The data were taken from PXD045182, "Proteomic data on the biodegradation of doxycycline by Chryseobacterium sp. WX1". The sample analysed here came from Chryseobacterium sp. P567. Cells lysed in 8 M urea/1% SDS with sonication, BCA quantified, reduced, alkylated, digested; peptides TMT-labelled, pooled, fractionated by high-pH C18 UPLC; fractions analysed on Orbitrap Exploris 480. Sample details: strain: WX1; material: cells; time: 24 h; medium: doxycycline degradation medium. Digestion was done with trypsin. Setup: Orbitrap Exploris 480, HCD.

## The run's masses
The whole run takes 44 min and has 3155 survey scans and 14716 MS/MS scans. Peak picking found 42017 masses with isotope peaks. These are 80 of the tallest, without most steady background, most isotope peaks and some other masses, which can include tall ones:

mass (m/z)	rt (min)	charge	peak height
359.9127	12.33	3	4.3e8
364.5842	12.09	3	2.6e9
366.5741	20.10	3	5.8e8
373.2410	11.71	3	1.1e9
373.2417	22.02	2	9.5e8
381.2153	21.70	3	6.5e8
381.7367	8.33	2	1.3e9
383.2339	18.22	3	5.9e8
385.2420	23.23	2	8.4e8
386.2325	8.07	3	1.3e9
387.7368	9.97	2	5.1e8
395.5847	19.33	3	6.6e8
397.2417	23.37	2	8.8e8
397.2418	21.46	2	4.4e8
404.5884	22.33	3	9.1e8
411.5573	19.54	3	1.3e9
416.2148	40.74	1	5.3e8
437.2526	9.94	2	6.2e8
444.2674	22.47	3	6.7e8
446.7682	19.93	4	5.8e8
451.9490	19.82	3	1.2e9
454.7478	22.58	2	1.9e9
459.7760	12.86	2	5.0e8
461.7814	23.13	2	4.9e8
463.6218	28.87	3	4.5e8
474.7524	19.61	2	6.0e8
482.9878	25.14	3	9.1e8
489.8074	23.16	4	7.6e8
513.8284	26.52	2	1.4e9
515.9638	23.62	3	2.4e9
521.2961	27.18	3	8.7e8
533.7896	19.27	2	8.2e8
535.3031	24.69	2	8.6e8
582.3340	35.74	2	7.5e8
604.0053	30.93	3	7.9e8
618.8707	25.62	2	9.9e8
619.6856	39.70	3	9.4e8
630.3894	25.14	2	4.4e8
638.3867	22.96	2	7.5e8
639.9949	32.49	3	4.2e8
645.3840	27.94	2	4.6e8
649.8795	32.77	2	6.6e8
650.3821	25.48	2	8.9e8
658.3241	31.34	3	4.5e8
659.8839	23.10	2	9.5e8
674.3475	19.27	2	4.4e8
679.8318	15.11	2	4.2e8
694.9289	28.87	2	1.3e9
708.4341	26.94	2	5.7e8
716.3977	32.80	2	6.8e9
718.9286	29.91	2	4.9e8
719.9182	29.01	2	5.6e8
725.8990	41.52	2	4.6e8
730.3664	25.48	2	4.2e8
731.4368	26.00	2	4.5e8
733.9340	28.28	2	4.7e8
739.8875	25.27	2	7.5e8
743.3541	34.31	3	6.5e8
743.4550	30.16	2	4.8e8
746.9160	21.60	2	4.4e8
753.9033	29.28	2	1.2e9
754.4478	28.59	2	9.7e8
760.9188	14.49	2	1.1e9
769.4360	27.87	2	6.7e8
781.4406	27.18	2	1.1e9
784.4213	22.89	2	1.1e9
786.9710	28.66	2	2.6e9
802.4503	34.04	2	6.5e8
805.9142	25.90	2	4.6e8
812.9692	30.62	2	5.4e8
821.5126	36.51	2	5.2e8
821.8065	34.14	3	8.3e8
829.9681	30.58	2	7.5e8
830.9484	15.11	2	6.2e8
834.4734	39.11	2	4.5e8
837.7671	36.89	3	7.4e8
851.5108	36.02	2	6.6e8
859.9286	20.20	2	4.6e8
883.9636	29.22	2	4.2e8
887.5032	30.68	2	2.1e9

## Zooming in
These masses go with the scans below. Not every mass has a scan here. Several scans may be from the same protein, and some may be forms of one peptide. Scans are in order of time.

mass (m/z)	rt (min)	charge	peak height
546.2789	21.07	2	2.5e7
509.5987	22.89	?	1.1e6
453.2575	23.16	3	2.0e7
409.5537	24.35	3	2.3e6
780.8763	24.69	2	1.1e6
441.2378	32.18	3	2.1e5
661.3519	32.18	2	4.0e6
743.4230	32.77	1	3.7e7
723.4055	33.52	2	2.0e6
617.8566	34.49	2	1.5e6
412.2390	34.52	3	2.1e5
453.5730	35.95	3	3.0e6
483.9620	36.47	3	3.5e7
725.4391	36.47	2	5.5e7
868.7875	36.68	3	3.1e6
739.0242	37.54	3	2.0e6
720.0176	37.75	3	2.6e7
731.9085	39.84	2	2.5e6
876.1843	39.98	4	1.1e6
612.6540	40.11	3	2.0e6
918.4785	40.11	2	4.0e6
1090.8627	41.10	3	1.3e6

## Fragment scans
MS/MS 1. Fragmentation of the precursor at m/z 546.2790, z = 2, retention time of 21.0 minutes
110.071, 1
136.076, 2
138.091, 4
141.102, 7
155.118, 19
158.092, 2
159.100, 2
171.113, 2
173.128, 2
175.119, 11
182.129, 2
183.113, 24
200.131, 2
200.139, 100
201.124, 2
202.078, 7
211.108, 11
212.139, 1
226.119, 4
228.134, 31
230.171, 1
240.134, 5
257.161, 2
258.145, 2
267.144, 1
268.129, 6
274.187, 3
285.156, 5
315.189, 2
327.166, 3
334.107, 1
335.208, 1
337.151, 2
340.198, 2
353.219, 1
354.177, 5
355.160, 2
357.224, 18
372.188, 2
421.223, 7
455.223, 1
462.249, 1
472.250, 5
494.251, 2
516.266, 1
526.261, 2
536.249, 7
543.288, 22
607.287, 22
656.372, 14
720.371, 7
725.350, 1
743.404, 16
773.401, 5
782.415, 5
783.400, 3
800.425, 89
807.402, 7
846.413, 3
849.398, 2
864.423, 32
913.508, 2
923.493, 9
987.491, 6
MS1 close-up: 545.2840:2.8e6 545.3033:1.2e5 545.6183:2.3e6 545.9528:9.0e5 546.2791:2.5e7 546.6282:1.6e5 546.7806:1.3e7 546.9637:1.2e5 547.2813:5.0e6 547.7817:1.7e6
Ranking:
1. NLGSIADM(ox)VR	99%
Protein: Small ribosomal subunit protein uS2 (rpsB, A0A411DHX8, Chryseobacterium indologenes)
Marked peaks:
mz,ion
158.092,y1-NH3
171.113,internal-LG
173.128,internal-SI-CO
175.119,y1
183.113,internal-SI-H2O
200.139,a2
201.124,internal-SI
211.108,b2-NH3
228.134,b2
240.134,internal-LGS-H2O
257.161,a3
258.145,internal-LGS
267.144,b3-H2O
268.129,b3-NH3
274.187,y2
285.156,b3
334.107,internal-ADM(ox)
354.177,b4-H2O
355.160,b4-NH3
357.224,y3-CH4SO
372.188,b4
421.223,y3
472.250,y4-CH4SO
536.249,y4
543.288,y5-CH4SO
607.287,y5
656.372,y6-CH4SO
720.371,y6
743.404,y7-CH4SO
800.425,y8-CH4SO
807.402,y7
846.413,y8-H2O
864.423,y8
913.508,y9-CH4SO

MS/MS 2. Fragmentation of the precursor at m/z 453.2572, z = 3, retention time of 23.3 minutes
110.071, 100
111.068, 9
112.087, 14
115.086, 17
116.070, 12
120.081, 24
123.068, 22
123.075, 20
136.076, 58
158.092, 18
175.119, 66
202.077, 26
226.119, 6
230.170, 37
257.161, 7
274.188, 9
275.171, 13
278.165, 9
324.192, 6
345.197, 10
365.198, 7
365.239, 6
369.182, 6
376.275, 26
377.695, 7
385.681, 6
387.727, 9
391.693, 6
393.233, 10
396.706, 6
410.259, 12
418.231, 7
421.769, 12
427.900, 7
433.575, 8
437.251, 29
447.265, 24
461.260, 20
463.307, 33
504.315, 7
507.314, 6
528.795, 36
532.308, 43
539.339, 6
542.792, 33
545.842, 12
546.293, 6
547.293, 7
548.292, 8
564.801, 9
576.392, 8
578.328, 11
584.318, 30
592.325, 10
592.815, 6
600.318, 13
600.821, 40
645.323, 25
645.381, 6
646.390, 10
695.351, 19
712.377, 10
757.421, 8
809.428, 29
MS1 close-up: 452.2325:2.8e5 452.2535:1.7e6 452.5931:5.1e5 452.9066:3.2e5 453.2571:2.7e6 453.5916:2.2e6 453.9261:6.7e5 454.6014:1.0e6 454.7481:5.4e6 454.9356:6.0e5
Ranking:
1. (tmt)-YRPQFYVR	99%
Protein: Elongation factor Tu (tuf, A0A0N0ZV85, Chryseobacterium indologenes)
Marked peaks:
mz,ion
112.087,imm R-NH3
120.081,imm F
136.076,imm Y
158.092,y1-NH3
175.119,y1
226.119,internal-PQ
230.170,cleaved tag
257.161,y2-NH3
274.188,y2
275.171,b2^2
365.239,a1
387.727,b4^2
393.233,b1
396.706,y6-NH3^2
437.251,y3
461.260,b5^2
532.308,b2-NH3
542.792,b6^2
584.318,y4
592.325,b7^2
646.390,b3
695.351,y5-NH3
712.377,y5
757.421,b4-NH3
809.428,y6

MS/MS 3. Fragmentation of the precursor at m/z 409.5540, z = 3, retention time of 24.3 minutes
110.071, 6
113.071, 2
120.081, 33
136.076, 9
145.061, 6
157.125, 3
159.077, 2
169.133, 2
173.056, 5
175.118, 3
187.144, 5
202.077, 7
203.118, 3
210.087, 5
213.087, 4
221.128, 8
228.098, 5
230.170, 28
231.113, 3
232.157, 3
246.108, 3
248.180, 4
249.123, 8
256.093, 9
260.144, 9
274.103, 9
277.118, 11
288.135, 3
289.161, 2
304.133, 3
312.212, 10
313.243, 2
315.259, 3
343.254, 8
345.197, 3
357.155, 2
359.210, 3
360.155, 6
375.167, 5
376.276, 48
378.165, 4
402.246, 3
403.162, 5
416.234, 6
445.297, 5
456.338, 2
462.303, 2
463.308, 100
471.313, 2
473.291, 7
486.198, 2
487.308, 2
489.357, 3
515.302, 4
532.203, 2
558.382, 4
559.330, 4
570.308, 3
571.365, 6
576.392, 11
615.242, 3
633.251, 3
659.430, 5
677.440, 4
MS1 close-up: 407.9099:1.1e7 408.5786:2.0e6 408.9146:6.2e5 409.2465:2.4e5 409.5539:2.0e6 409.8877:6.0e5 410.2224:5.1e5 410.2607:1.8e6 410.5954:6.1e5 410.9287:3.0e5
Ranking:
1. DGTFETLSK(tmt)	99%
Protein: Small ribosomal subunit protein uS2 (rpsB, A0A411DHX8, Chryseobacterium indologenes)
Marked peaks:
mz,ion
120.081,imm F
145.061,a2
159.077,internal-GT
173.056,b2
221.128,internal-TF-CO
230.170,cleaved tag
231.113,internal-TF-H2O
232.157,y2^2
246.108,a3
249.123,internal-TF
256.093,b3-H2O
274.103,b3
277.118,internal-FE
360.155,internal-TFE-H2O
376.276,y1
378.165,internal-TFE
403.162,b4-H2O
445.297,y2-H2O
463.308,y2
532.203,b5-H2O
558.382,y3-H2O
576.392,y3
633.251,b6-H2O
659.430,y4-H2O
677.440,y4

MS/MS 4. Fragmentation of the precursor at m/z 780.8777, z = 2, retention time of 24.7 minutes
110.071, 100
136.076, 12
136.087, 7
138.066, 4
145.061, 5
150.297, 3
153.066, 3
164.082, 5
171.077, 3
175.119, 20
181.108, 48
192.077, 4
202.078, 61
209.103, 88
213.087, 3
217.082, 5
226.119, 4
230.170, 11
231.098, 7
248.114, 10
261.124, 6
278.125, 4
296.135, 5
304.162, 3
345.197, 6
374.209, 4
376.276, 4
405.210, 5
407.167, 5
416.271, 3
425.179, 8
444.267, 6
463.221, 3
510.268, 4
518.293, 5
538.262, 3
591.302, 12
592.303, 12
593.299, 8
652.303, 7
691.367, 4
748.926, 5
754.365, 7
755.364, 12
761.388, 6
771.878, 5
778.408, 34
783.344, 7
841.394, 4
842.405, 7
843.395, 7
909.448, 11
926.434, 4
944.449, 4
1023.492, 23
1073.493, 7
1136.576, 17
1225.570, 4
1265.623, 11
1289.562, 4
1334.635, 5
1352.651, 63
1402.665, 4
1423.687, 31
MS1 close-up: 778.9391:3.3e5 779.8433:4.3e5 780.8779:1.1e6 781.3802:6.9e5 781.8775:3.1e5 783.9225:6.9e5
Ranking:
1. HASELNMPYITER	99%
Protein: Small ribosomal subunit protein uS2 (rpsB, A0A411DHX8, Chryseobacterium indologenes)
Marked peaks:
mz,ion
110.071,imm H
136.076,imm Y
175.119,y1
181.108,a2
209.103,b2
213.087,internal-TE-H2O
217.082,internal-SE
231.098,internal-TE
261.124,internal-PY
278.125,b3-H2O
296.135,b3
304.162,y2
374.209,internal-PYI
405.210,y3
407.167,b4-H2O
425.179,b4
510.268,a5
518.293,y4
538.262,b5
652.303,b6
761.388,y6-NH3
771.878,precursor-H2O^2
778.408,y6
783.344,b7
909.448,y7
1023.492,y8
1136.576,y9
1265.623,y10
1334.635,y11-H2O
1352.651,y11
1423.687,y12

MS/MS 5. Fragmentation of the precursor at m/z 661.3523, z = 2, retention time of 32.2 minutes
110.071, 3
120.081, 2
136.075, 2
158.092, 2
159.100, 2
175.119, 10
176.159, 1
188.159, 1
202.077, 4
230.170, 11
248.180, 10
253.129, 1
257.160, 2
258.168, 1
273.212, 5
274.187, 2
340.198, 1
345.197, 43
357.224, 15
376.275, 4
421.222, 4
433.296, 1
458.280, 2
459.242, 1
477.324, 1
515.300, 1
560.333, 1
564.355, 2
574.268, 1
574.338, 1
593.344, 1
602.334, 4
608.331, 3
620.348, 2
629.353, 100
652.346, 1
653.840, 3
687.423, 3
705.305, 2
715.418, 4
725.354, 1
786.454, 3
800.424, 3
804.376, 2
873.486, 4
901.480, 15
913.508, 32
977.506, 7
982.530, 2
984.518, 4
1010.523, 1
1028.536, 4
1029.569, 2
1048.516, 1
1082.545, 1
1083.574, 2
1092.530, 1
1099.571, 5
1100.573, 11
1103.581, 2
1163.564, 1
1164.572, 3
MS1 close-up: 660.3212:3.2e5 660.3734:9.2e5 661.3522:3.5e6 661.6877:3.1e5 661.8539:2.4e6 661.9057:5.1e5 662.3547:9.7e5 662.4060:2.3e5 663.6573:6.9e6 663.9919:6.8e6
Against scan 1, this peptide measures about 230.15 Da heavier. Recurring here: that scan's y1, y2 and y3. Moved by the same mass: that scan's b2 to 458.280, b3 to 515.300, b4 to 602.334.
Ranking:
1. (tmt)-N(deam)LGSIADM(ox)VR	99%
Protein: Small ribosomal subunit protein uS2 (rpsB, A0A411DHX8, Chryseobacterium indologenes)
Marked peaks:
mz,ion
158.092,y1-NH3
175.119,y1
230.170,cleaved tag
257.160,y2-NH3
274.187,y2
345.197,b1
357.224,y3-CH4SO
421.222,y3
458.280,b2
515.300,b3
574.338,a4
602.334,b4
629.353,precursor-CH4SO^2
652.346,precursor-H2O^2
687.423,a5
715.418,b5
786.454,b6
800.424,y8-CH4SO
873.486,a7
901.480,b7
913.508,y9-CH4SO
977.506,y9
984.518,b8-CH4SO
1048.516,b8

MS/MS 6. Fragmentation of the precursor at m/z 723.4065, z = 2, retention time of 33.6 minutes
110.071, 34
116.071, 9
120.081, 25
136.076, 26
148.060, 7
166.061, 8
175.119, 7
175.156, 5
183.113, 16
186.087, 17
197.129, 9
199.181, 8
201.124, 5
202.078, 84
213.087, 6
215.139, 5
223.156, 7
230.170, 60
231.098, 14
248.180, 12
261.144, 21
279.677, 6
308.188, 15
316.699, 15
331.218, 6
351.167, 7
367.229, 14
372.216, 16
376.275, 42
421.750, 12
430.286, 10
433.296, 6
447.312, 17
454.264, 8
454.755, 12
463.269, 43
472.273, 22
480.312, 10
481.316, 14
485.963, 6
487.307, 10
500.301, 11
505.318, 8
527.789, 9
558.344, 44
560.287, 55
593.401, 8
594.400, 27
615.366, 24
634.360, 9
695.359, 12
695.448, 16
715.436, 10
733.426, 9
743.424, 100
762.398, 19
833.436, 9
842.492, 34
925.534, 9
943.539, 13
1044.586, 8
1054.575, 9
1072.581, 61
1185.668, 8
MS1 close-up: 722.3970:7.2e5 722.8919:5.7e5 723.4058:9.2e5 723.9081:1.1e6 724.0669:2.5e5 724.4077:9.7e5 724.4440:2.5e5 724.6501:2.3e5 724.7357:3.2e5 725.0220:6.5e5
Ranking:
1. (tmt)-TVGAGQVTEIIE	99%
Protein: Elongation factor Tu (tuf, A0A0N0ZV85, Chryseobacterium indologenes)
Marked peaks:
mz,ion
148.060,y1
186.087,internal-GAG
230.170,cleaved tag
261.144,y2
331.218,b1
430.286,b2
487.307,b3
558.344,b4
615.366,b5
743.424,b6
842.492,b7
925.534,b8-H2O
943.539,b8
1044.586,a9
1054.575,b9-H2O
1072.581,b9
1185.668,b10

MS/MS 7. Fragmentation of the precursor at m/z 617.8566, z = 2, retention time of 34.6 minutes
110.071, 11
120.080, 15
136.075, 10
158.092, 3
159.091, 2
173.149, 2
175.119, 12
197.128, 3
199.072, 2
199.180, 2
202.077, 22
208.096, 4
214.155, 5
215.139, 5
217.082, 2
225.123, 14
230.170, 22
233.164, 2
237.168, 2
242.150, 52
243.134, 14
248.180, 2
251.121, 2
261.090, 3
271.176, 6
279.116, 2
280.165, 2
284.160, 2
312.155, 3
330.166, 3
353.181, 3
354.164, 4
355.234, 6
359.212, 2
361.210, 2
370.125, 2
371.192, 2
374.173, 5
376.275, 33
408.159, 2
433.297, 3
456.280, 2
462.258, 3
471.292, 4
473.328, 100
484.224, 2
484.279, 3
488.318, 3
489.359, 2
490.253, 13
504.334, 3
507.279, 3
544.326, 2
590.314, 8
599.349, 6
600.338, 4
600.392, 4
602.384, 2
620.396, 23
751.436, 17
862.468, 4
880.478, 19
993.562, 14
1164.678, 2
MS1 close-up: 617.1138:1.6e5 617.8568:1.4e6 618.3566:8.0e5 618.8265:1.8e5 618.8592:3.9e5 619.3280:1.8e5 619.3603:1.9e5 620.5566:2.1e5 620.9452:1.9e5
Ranking:
1. LQIEMFPK(tmt)	99%
Protein: Ecotin (EU348_02910, A0A411DIG8, Chryseobacterium indologenes)
Marked peaks:
mz,ion
120.080,imm F
214.155,a2
215.139,internal-IE-CO
225.123,b2-NH3
230.170,cleaved tag
242.150,b2
243.134,internal-IE
251.121,internal-MF-CO
261.090,internal-EM
279.116,internal-MF
353.181,internal-QIE-H2O
355.234,b3
371.192,internal-QIE
374.173,internal-IEM
376.275,y1
408.159,internal-EMF
456.280,a4
473.328,y2
484.279,b4
602.384,y3-H2O
620.396,y3
751.436,y4
862.468,y5-H2O
880.478,y5
993.562,y6

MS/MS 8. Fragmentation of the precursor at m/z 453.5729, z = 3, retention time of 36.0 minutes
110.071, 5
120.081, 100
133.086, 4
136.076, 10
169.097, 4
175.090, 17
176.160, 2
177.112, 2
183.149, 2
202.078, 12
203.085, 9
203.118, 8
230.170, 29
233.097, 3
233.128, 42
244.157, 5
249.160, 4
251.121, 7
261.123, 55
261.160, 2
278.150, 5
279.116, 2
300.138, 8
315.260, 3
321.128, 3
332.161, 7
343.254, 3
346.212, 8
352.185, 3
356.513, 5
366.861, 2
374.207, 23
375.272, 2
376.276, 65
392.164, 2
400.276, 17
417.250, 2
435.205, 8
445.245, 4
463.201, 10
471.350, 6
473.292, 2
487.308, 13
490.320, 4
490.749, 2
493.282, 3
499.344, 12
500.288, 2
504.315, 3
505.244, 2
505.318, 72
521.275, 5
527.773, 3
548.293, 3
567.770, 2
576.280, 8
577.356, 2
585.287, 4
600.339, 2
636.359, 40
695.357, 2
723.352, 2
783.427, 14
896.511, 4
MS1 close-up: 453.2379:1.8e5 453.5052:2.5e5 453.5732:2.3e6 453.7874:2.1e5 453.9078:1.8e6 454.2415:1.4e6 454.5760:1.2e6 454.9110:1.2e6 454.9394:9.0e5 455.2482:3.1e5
Ranking:
1. MAPYIFMEK(tmt)	99%
Protein: Small ribosomal subunit protein uS2 (rpsB, A0A411DHX8, Chryseobacterium indologenes)
Marked peaks:
mz,ion
120.081,imm F
136.076,imm Y
169.097,internal-AP
175.090,a2
203.085,b2
230.170,cleaved tag
233.128,internal-PY-CO
244.157,y2-H2O^2
251.121,internal-FM-CO
261.123,internal-PY
261.160,internal-IF
279.116,internal-FM
300.138,b3
332.161,internal-APY
374.207,internal-PYI
376.276,y1
435.205,a4
445.245,internal-APYI
463.201,b4
487.308,y2-H2O
505.318,y2
521.275,internal-PYIF
548.293,a5
576.280,b5
636.359,y3
695.357,a6
723.352,b6
783.427,y4
896.511,y5

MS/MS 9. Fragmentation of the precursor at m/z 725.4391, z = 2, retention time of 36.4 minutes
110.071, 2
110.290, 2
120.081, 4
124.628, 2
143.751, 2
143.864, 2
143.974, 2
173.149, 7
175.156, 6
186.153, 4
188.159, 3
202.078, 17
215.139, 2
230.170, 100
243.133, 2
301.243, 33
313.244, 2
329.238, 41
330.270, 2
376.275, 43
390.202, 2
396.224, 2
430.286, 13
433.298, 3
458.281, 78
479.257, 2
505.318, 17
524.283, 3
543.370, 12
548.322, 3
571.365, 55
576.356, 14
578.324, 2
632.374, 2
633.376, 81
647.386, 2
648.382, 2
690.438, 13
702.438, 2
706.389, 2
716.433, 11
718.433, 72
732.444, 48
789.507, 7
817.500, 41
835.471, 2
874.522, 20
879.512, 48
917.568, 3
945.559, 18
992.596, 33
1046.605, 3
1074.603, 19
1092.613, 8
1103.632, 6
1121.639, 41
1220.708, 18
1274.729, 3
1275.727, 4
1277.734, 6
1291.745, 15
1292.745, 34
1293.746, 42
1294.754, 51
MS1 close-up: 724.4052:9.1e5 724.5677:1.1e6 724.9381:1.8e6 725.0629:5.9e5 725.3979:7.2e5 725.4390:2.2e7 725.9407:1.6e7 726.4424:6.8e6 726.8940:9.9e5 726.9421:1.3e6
Ranking:
1. (tmt)-VELFVGAEK(tmt)	99%
Protein: Ecotin (EU348_02910, A0A411DIG8, Chryseobacterium indologenes)
Marked peaks:
mz,ion
120.081,imm F
215.139,internal-EL-CO
230.170,cleaved tag
243.133,internal-EL
301.243,a1
329.238,b1
376.275,y1
390.202,internal-ELF
430.286,a2
458.281,b2
505.318,y2
543.370,a3
571.365,b3
576.356,y3
633.376,y4
690.438,a4
716.433,precursor-H2O^2
718.433,b4
732.444,y5
789.507,a5
817.500,b5
874.522,b6
879.512,y6
917.568,a7
945.559,b7
992.596,y7
1046.605,a8
1074.603,b8
1103.632,y8-H2O
1121.639,y8

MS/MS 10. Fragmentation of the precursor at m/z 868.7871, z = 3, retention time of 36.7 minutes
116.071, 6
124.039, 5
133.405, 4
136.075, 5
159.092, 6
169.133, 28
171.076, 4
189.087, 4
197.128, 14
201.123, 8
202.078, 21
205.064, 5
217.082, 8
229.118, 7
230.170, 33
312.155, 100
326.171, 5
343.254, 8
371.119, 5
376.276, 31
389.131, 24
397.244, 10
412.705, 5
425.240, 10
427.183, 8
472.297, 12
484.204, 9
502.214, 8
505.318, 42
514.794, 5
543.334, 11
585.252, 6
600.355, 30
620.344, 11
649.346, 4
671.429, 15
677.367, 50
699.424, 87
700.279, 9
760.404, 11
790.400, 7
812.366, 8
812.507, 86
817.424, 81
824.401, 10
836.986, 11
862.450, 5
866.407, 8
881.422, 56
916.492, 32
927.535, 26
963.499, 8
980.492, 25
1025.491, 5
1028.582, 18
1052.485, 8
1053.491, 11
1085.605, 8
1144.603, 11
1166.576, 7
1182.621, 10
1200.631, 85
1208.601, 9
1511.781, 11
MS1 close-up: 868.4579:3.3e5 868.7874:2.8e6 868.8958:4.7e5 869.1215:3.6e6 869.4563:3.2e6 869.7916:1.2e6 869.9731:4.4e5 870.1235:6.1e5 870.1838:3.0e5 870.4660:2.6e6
Ranking:
1. (tmt)-IEAGVIN(deam)TGDPVDIVGM(ox)GDEK(tmt)	99%
Protein: Elongation factor Tu (tuf, A0A0N0ZV85, Chryseobacterium indologenes)
Marked peaks:
mz,ion
169.133,internal-PV-CO
189.087,internal-N(deam)T-CO
197.128,internal-PV
201.123,internal-IN(deam)-CO
205.064,internal-GM(ox)
217.082,internal-N(deam)T
229.118,internal-IN(deam)
230.170,cleaved tag
312.155,internal-DPV
343.254,b1
376.276,y1
389.131,internal-N(deam)TGD
412.705,y5^2
425.240,internal-PVDI
427.183,internal-DPVD
472.297,b2
505.318,y2
543.334,b3
600.355,b4
620.344,y3
671.429,a5
677.367,y4
699.424,b5
760.404,y5-CH4SO
812.507,b6
817.424,y6-CH4SO
824.401,y5
881.422,y6
916.492,y7-CH4SO
927.535,b7
980.492,y7
1028.582,b8
1085.605,b9
1144.603,y9-CH4SO
1182.621,b10-H2O
1200.631,b10
1208.601,y9
1511.781,b13

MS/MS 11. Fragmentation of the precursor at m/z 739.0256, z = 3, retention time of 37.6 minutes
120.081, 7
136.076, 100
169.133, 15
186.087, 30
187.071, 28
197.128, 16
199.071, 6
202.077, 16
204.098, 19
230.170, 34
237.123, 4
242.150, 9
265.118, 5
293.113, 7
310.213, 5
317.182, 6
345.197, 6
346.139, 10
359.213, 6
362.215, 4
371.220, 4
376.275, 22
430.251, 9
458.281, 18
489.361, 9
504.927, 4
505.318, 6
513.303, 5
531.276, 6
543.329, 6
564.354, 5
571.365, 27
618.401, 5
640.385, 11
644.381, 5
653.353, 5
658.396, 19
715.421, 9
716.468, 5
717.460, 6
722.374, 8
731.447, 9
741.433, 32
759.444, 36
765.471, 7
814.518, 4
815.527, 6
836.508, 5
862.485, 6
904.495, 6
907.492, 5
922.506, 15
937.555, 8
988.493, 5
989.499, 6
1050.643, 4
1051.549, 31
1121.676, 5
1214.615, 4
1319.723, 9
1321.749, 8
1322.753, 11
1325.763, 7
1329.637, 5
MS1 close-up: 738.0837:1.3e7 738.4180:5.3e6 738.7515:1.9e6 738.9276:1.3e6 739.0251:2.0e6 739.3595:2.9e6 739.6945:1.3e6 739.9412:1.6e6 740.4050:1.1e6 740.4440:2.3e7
Ranking:
1. (tmt)-DLLSTYEYDGDNSPVIQG	99%
Protein: Elongation factor Tu (tuf, A0A0N0ZV85, Chryseobacterium indologenes)
Marked peaks:
mz,ion
136.076,imm Y
169.133,internal-PV-CO
186.087,y2-H2O
187.071,y2-NH3
197.128,internal-PV
204.098,y2
230.170,cleaved tag
237.123,internal-TY-CO
242.150,internal-IQ
265.118,internal-TY
293.113,internal-YE
310.213,internal-PVI
317.182,y3
345.197,b1
458.281,b2
513.303,y5
571.365,b3
640.385,b4-H2O
658.396,b4
731.447,a5
741.433,b5-H2O
759.444,b5
904.495,b6-H2O
922.506,b6
1051.549,b7
1214.615,b8
1329.637,b9

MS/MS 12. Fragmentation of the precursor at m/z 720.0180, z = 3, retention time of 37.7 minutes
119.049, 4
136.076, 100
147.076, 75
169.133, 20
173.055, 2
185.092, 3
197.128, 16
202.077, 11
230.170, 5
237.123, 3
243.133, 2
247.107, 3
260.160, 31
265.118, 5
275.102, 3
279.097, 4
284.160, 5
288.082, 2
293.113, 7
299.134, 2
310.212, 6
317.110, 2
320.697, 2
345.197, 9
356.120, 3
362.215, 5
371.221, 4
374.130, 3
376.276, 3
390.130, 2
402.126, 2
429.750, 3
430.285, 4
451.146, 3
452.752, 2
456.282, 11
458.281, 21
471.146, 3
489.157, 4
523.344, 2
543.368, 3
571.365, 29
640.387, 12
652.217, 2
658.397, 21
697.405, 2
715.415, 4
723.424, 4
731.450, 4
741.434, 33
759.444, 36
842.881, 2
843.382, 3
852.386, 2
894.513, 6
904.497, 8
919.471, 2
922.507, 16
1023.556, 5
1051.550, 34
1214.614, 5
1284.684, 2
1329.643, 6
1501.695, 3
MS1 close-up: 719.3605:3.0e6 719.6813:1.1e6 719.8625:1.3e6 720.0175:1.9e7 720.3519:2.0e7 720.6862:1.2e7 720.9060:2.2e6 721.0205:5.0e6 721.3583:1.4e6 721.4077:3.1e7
Relative to scan 11, the neutral mass is about 57.02 Da lighter. Shared peaks include scan 11's b2, b3, b4, b5, b6, b7, b8 and b9. Shifted by that mass: scan 11's y2 to 147.076 (y1 here), y3 to 260.160 (y2 here), y5 to 456.282 (y4 here).
Ranking:
1. (tmt)-DLLSTYEYDGDNSPVIQ	99%
Protein: Elongation factor Tu (tuf, A0A0N0ZV85, Chryseobacterium indologenes)
Marked peaks:
mz,ion
136.076,imm Y
147.076,y1
169.133,internal-PV-CO
173.055,internal-DG
185.092,internal-SP
197.128,internal-PV
230.170,cleaved tag
237.123,internal-TY-CO
243.133,y2-NH3
247.107,internal-TY-H2O
260.160,y2
265.118,internal-TY
275.102,internal-YE-H2O
279.097,internal-YD
284.160,internal-SPV
288.082,internal-DGD
293.113,internal-YE
299.134,internal-NSP
310.212,internal-PVI
317.110,internal-DNS
345.197,b1
374.130,internal-GDNS
402.126,internal-DGDN
430.285,a2
451.146,internal-YDGD
456.282,y4
458.281,b2
543.368,a3
571.365,b3
640.387,b4-H2O
658.397,b4
731.450,a5
741.434,b5-H2O
759.444,b5
894.513,a6
904.497,b6-H2O
922.507,b6
1023.556,a7
1051.550,b7
1214.614,b8
1329.643,b9
1501.695,b11

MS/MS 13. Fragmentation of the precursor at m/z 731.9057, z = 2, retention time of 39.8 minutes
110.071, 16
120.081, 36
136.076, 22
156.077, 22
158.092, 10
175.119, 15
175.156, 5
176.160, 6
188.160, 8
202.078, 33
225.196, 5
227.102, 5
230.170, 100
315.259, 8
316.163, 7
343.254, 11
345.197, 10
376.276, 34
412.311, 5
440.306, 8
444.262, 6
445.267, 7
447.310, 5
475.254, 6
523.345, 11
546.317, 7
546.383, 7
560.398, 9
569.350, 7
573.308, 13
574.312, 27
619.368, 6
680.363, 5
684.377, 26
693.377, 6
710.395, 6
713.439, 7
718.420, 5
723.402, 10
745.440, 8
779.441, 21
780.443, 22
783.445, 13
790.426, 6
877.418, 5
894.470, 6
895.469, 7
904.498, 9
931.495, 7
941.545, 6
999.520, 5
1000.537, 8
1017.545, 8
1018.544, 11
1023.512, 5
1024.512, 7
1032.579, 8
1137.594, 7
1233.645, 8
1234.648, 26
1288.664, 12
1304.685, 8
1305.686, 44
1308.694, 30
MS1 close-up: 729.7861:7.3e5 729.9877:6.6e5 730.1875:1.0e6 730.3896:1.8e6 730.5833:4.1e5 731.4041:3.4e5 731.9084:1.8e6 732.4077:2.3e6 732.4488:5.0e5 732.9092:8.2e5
Ranking:
1. (tmt)-PIEDVFSITGR	99%
Protein: Elongation factor Tu (tuf, A0A0N0ZV85, Chryseobacterium indologenes)
Marked peaks:
mz,ion
120.081,imm F
158.092,y1-NH3
175.119,y1
230.170,cleaved tag
316.163,y3-NH3
412.311,a2
440.306,b2
569.350,b3
684.377,b4
723.402,precursor-NH3^2
779.441,y7
783.445,b5
894.470,y8
1017.545,b7
1023.512,y9
1024.512,y9+i

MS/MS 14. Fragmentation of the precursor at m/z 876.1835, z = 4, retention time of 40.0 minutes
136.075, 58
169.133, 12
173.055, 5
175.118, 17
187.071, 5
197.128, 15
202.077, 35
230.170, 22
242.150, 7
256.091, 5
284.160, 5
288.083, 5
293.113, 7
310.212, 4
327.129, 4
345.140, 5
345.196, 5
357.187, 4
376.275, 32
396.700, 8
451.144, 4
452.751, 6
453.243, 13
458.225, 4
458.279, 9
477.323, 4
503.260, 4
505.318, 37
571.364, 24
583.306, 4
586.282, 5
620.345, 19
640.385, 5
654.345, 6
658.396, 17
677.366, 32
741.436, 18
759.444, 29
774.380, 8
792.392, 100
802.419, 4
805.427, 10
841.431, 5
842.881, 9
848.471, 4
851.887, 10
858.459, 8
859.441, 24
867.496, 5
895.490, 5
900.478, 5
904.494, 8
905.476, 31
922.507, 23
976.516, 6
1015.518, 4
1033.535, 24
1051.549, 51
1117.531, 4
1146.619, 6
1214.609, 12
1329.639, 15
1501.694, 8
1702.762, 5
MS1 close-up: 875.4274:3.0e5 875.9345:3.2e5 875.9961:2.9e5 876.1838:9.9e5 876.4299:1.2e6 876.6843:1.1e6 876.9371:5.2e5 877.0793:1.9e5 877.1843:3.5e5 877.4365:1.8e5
Relative to scan 11, this peptide measures about 1286.65 Da heavier. The peaks in common include scan 11's b2, b3, b4, b5, b6, b7, b8 and b9.
Ranking:
1. (tmt)-DLLSTYEYDGDNSPVIQ(deam)GSALGALN(deam)GDEK(tmt)	90%
Protein: Elongation factor Tu (tuf, A0A0N0ZV85, Chryseobacterium indologenes)
Marked peaks:
mz,ion
136.075,imm Y
169.133,internal-PV-CO
173.055,internal-DG
187.071,internal-Q(deam)G
197.128,internal-PV
230.170,cleaved tag
242.150,internal-ALG
284.160,internal-SPV
288.083,internal-DGD
293.113,internal-YE
310.212,internal-PVI
345.140,internal-Q(deam)GSA
345.196,b1
376.275,y1
396.700,y5^2
451.144,internal-YDGD
453.243,y6^2
458.279,b2
505.318,y2
571.364,b3
583.306,internal-PVIQ(deam)GS
620.345,y3
640.385,b4-H2O
658.396,b4
677.366,y4
741.436,b5-H2O
759.444,b5
774.380,y5-H2O
792.392,y5
802.419,y14^2
900.478,y16^2
904.494,b6-H2O
905.476,y6
922.507,b6
976.516,y7
1015.518,y8-H2O
1033.535,y8
1051.549,b7
1146.619,y9
1214.609,b8
1329.639,b9
1501.694,b11
1702.762,b13

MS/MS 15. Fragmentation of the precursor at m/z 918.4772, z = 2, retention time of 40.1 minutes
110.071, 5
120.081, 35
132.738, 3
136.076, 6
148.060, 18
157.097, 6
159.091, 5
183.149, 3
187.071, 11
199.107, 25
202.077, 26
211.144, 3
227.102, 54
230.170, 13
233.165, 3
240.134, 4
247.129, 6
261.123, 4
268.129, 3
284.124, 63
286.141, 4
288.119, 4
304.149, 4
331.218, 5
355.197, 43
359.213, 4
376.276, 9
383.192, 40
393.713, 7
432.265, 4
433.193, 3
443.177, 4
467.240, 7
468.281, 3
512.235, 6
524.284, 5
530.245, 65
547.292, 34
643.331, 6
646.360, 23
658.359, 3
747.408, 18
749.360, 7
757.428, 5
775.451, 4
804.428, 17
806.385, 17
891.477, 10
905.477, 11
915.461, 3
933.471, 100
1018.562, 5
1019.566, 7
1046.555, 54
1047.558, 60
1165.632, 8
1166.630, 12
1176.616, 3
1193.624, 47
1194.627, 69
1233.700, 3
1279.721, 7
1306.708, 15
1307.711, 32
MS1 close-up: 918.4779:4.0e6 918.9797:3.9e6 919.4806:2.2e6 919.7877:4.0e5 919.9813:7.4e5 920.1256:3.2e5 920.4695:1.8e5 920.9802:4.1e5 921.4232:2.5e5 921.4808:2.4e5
Ranking:
1. (tmt)-TTDVTGEIFLPEGVE	99%
Protein: Elongation factor Tu (tuf, A0A0N0ZV85, Chryseobacterium indologenes)
Marked peaks:
mz,ion
120.081,imm F
148.060,y1
157.097,internal-GV
183.149,internal-LP-CO
187.071,internal-GE
199.107,internal-PE-CO
211.144,internal-LP
227.102,internal-PE
230.170,cleaved tag
247.129,y2
284.124,internal-PEG
286.141,y3-H2O
288.119,internal-TGE
304.149,y3
331.218,b1
383.192,internal-PEGV
432.265,b2
433.193,y4
512.235,y5-H2O
530.245,y5
547.292,b3
643.331,y6
646.360,b4
747.408,b5
804.428,b6
905.477,a7
915.461,b7-H2O
933.471,b7
1018.562,a8
1046.555,b8
1047.558,b8+i
1165.632,a9
1193.624,b9
1194.627,b9+i
1306.708,b10

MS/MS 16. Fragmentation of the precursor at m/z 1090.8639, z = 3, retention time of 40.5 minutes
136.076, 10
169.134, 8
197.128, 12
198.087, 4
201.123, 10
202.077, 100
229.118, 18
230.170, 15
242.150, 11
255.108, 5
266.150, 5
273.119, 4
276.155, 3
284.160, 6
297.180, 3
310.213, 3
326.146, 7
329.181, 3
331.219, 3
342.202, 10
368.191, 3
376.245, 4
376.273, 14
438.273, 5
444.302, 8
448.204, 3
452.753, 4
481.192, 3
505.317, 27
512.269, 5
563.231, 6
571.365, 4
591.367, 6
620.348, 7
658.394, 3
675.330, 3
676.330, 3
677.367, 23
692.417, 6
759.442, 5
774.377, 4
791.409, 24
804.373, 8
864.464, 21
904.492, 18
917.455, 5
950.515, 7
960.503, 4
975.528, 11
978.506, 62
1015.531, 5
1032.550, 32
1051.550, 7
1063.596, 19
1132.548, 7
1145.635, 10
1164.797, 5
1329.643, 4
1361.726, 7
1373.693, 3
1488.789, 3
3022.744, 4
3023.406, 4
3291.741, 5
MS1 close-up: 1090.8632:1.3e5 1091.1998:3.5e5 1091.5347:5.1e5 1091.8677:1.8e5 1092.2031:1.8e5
Relative to scan 14, the neutral mass is about 231.14 Da lighter. Shared peaks include that scan's y1, y2, y3 and y4.
Ranking:
1. DLLSTYEYDGDNSPVIQGSALGALNGDEK(tmt)	90%
Protein: Elongation factor Tu (tuf, A0A0N0ZV85, Chryseobacterium indologenes)
Marked peaks:
mz,ion
136.076,imm Y
201.123,a2
229.118,b2
230.170,cleaved tag
242.150,internal-ALG
255.108,internal-QGS-H2O
266.150,internal-SPV-H2O
273.119,internal-QGS
284.160,internal-SPV
310.213,internal-PVI
329.181,internal-GSAL
342.202,b3
376.273,y1
438.273,internal-PVIQ
452.753,y6^2
481.192,internal-STYE
505.317,y2
512.269,b5-H2O
620.348,y3
675.330,b6-H2O
677.367,y4
774.377,y5-NH3
791.409,y5
804.373,b7-H2O
904.492,y6
975.528,y7
1015.531,y8-NH3
1032.550,y8
1145.635,y9
1488.789,y13

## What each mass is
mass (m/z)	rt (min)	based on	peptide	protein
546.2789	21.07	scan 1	NLGSIADM(ox)VR	rpsB
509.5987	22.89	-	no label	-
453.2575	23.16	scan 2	(tmt)-YRPQFYVR	tuf
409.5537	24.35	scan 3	DGTFETLSK(tmt)	rpsB
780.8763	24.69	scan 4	HASELNMPYITER	rpsB
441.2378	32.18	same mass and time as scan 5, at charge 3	(tmt)-N(deam)LGSIADM(ox)VR	rpsB
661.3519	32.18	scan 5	(tmt)-N(deam)LGSIADM(ox)VR	rpsB
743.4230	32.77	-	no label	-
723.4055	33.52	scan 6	(tmt)-TVGAGQVTEIIE	tuf
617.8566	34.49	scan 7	LQIEMFPK(tmt)	Ecotin (A0A411DIG8)
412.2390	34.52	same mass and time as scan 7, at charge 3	LQIEMFPK(tmt)	Ecotin (A0A411DIG8)
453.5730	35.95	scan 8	MAPYIFMEK(tmt)	rpsB
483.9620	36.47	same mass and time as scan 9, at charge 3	(tmt)-VELFVGAEK(tmt)	Ecotin (A0A411DIG8)
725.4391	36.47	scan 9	(tmt)-VELFVGAEK(tmt)	Ecotin (A0A411DIG8)
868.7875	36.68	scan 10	(tmt)-IEAGVIN(deam)TGDPVDIVGM(ox)GDEK(tmt)	tuf
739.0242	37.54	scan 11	(tmt)-DLLSTYEYDGDNSPVIQG	tuf
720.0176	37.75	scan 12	(tmt)-DLLSTYEYDGDNSPVIQ	tuf
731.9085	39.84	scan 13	(tmt)-PIEDVFSITGR	tuf
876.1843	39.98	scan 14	(tmt)-DLLSTYEYDGDNSPVIQ(deam)GSALGALN(deam)GDEK(tmt)	tuf
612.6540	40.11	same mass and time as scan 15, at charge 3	(tmt)-TTDVTGEIFLPEGVE	tuf
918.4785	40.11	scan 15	(tmt)-TTDVTGEIFLPEGVE	tuf
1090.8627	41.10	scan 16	DLLSTYEYDGDNSPVIQGSALGALNGDEK(tmt)	tuf

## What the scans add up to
- Scans 1, 3, 4, 5 and 8: 4 peptides of Small ribosomal subunit protein uS2 (rpsB, A0A411DHX8, Chryseobacterium indologenes). These scans cover residues 27-35, 83-95, 123-131 and 147-156 of its 253 residues.
- Scans 2, 6, 10, 11, 12, 13, 14, 15 and 16: 8 peptides of Elongation factor Tu (tuf, A0A0N0ZV85, Chryseobacterium indologenes). These scans cover residues 156-184, 214-224, 232-252, 328-350 and 384-395 of its 395 residues.
- Scans 7 and 9: 2 peptides of Ecotin (EU348_02910, A0A411DIG8, Chryseobacterium indologenes). These scans cover residues 31-38 and 61-69 of its 162 residues.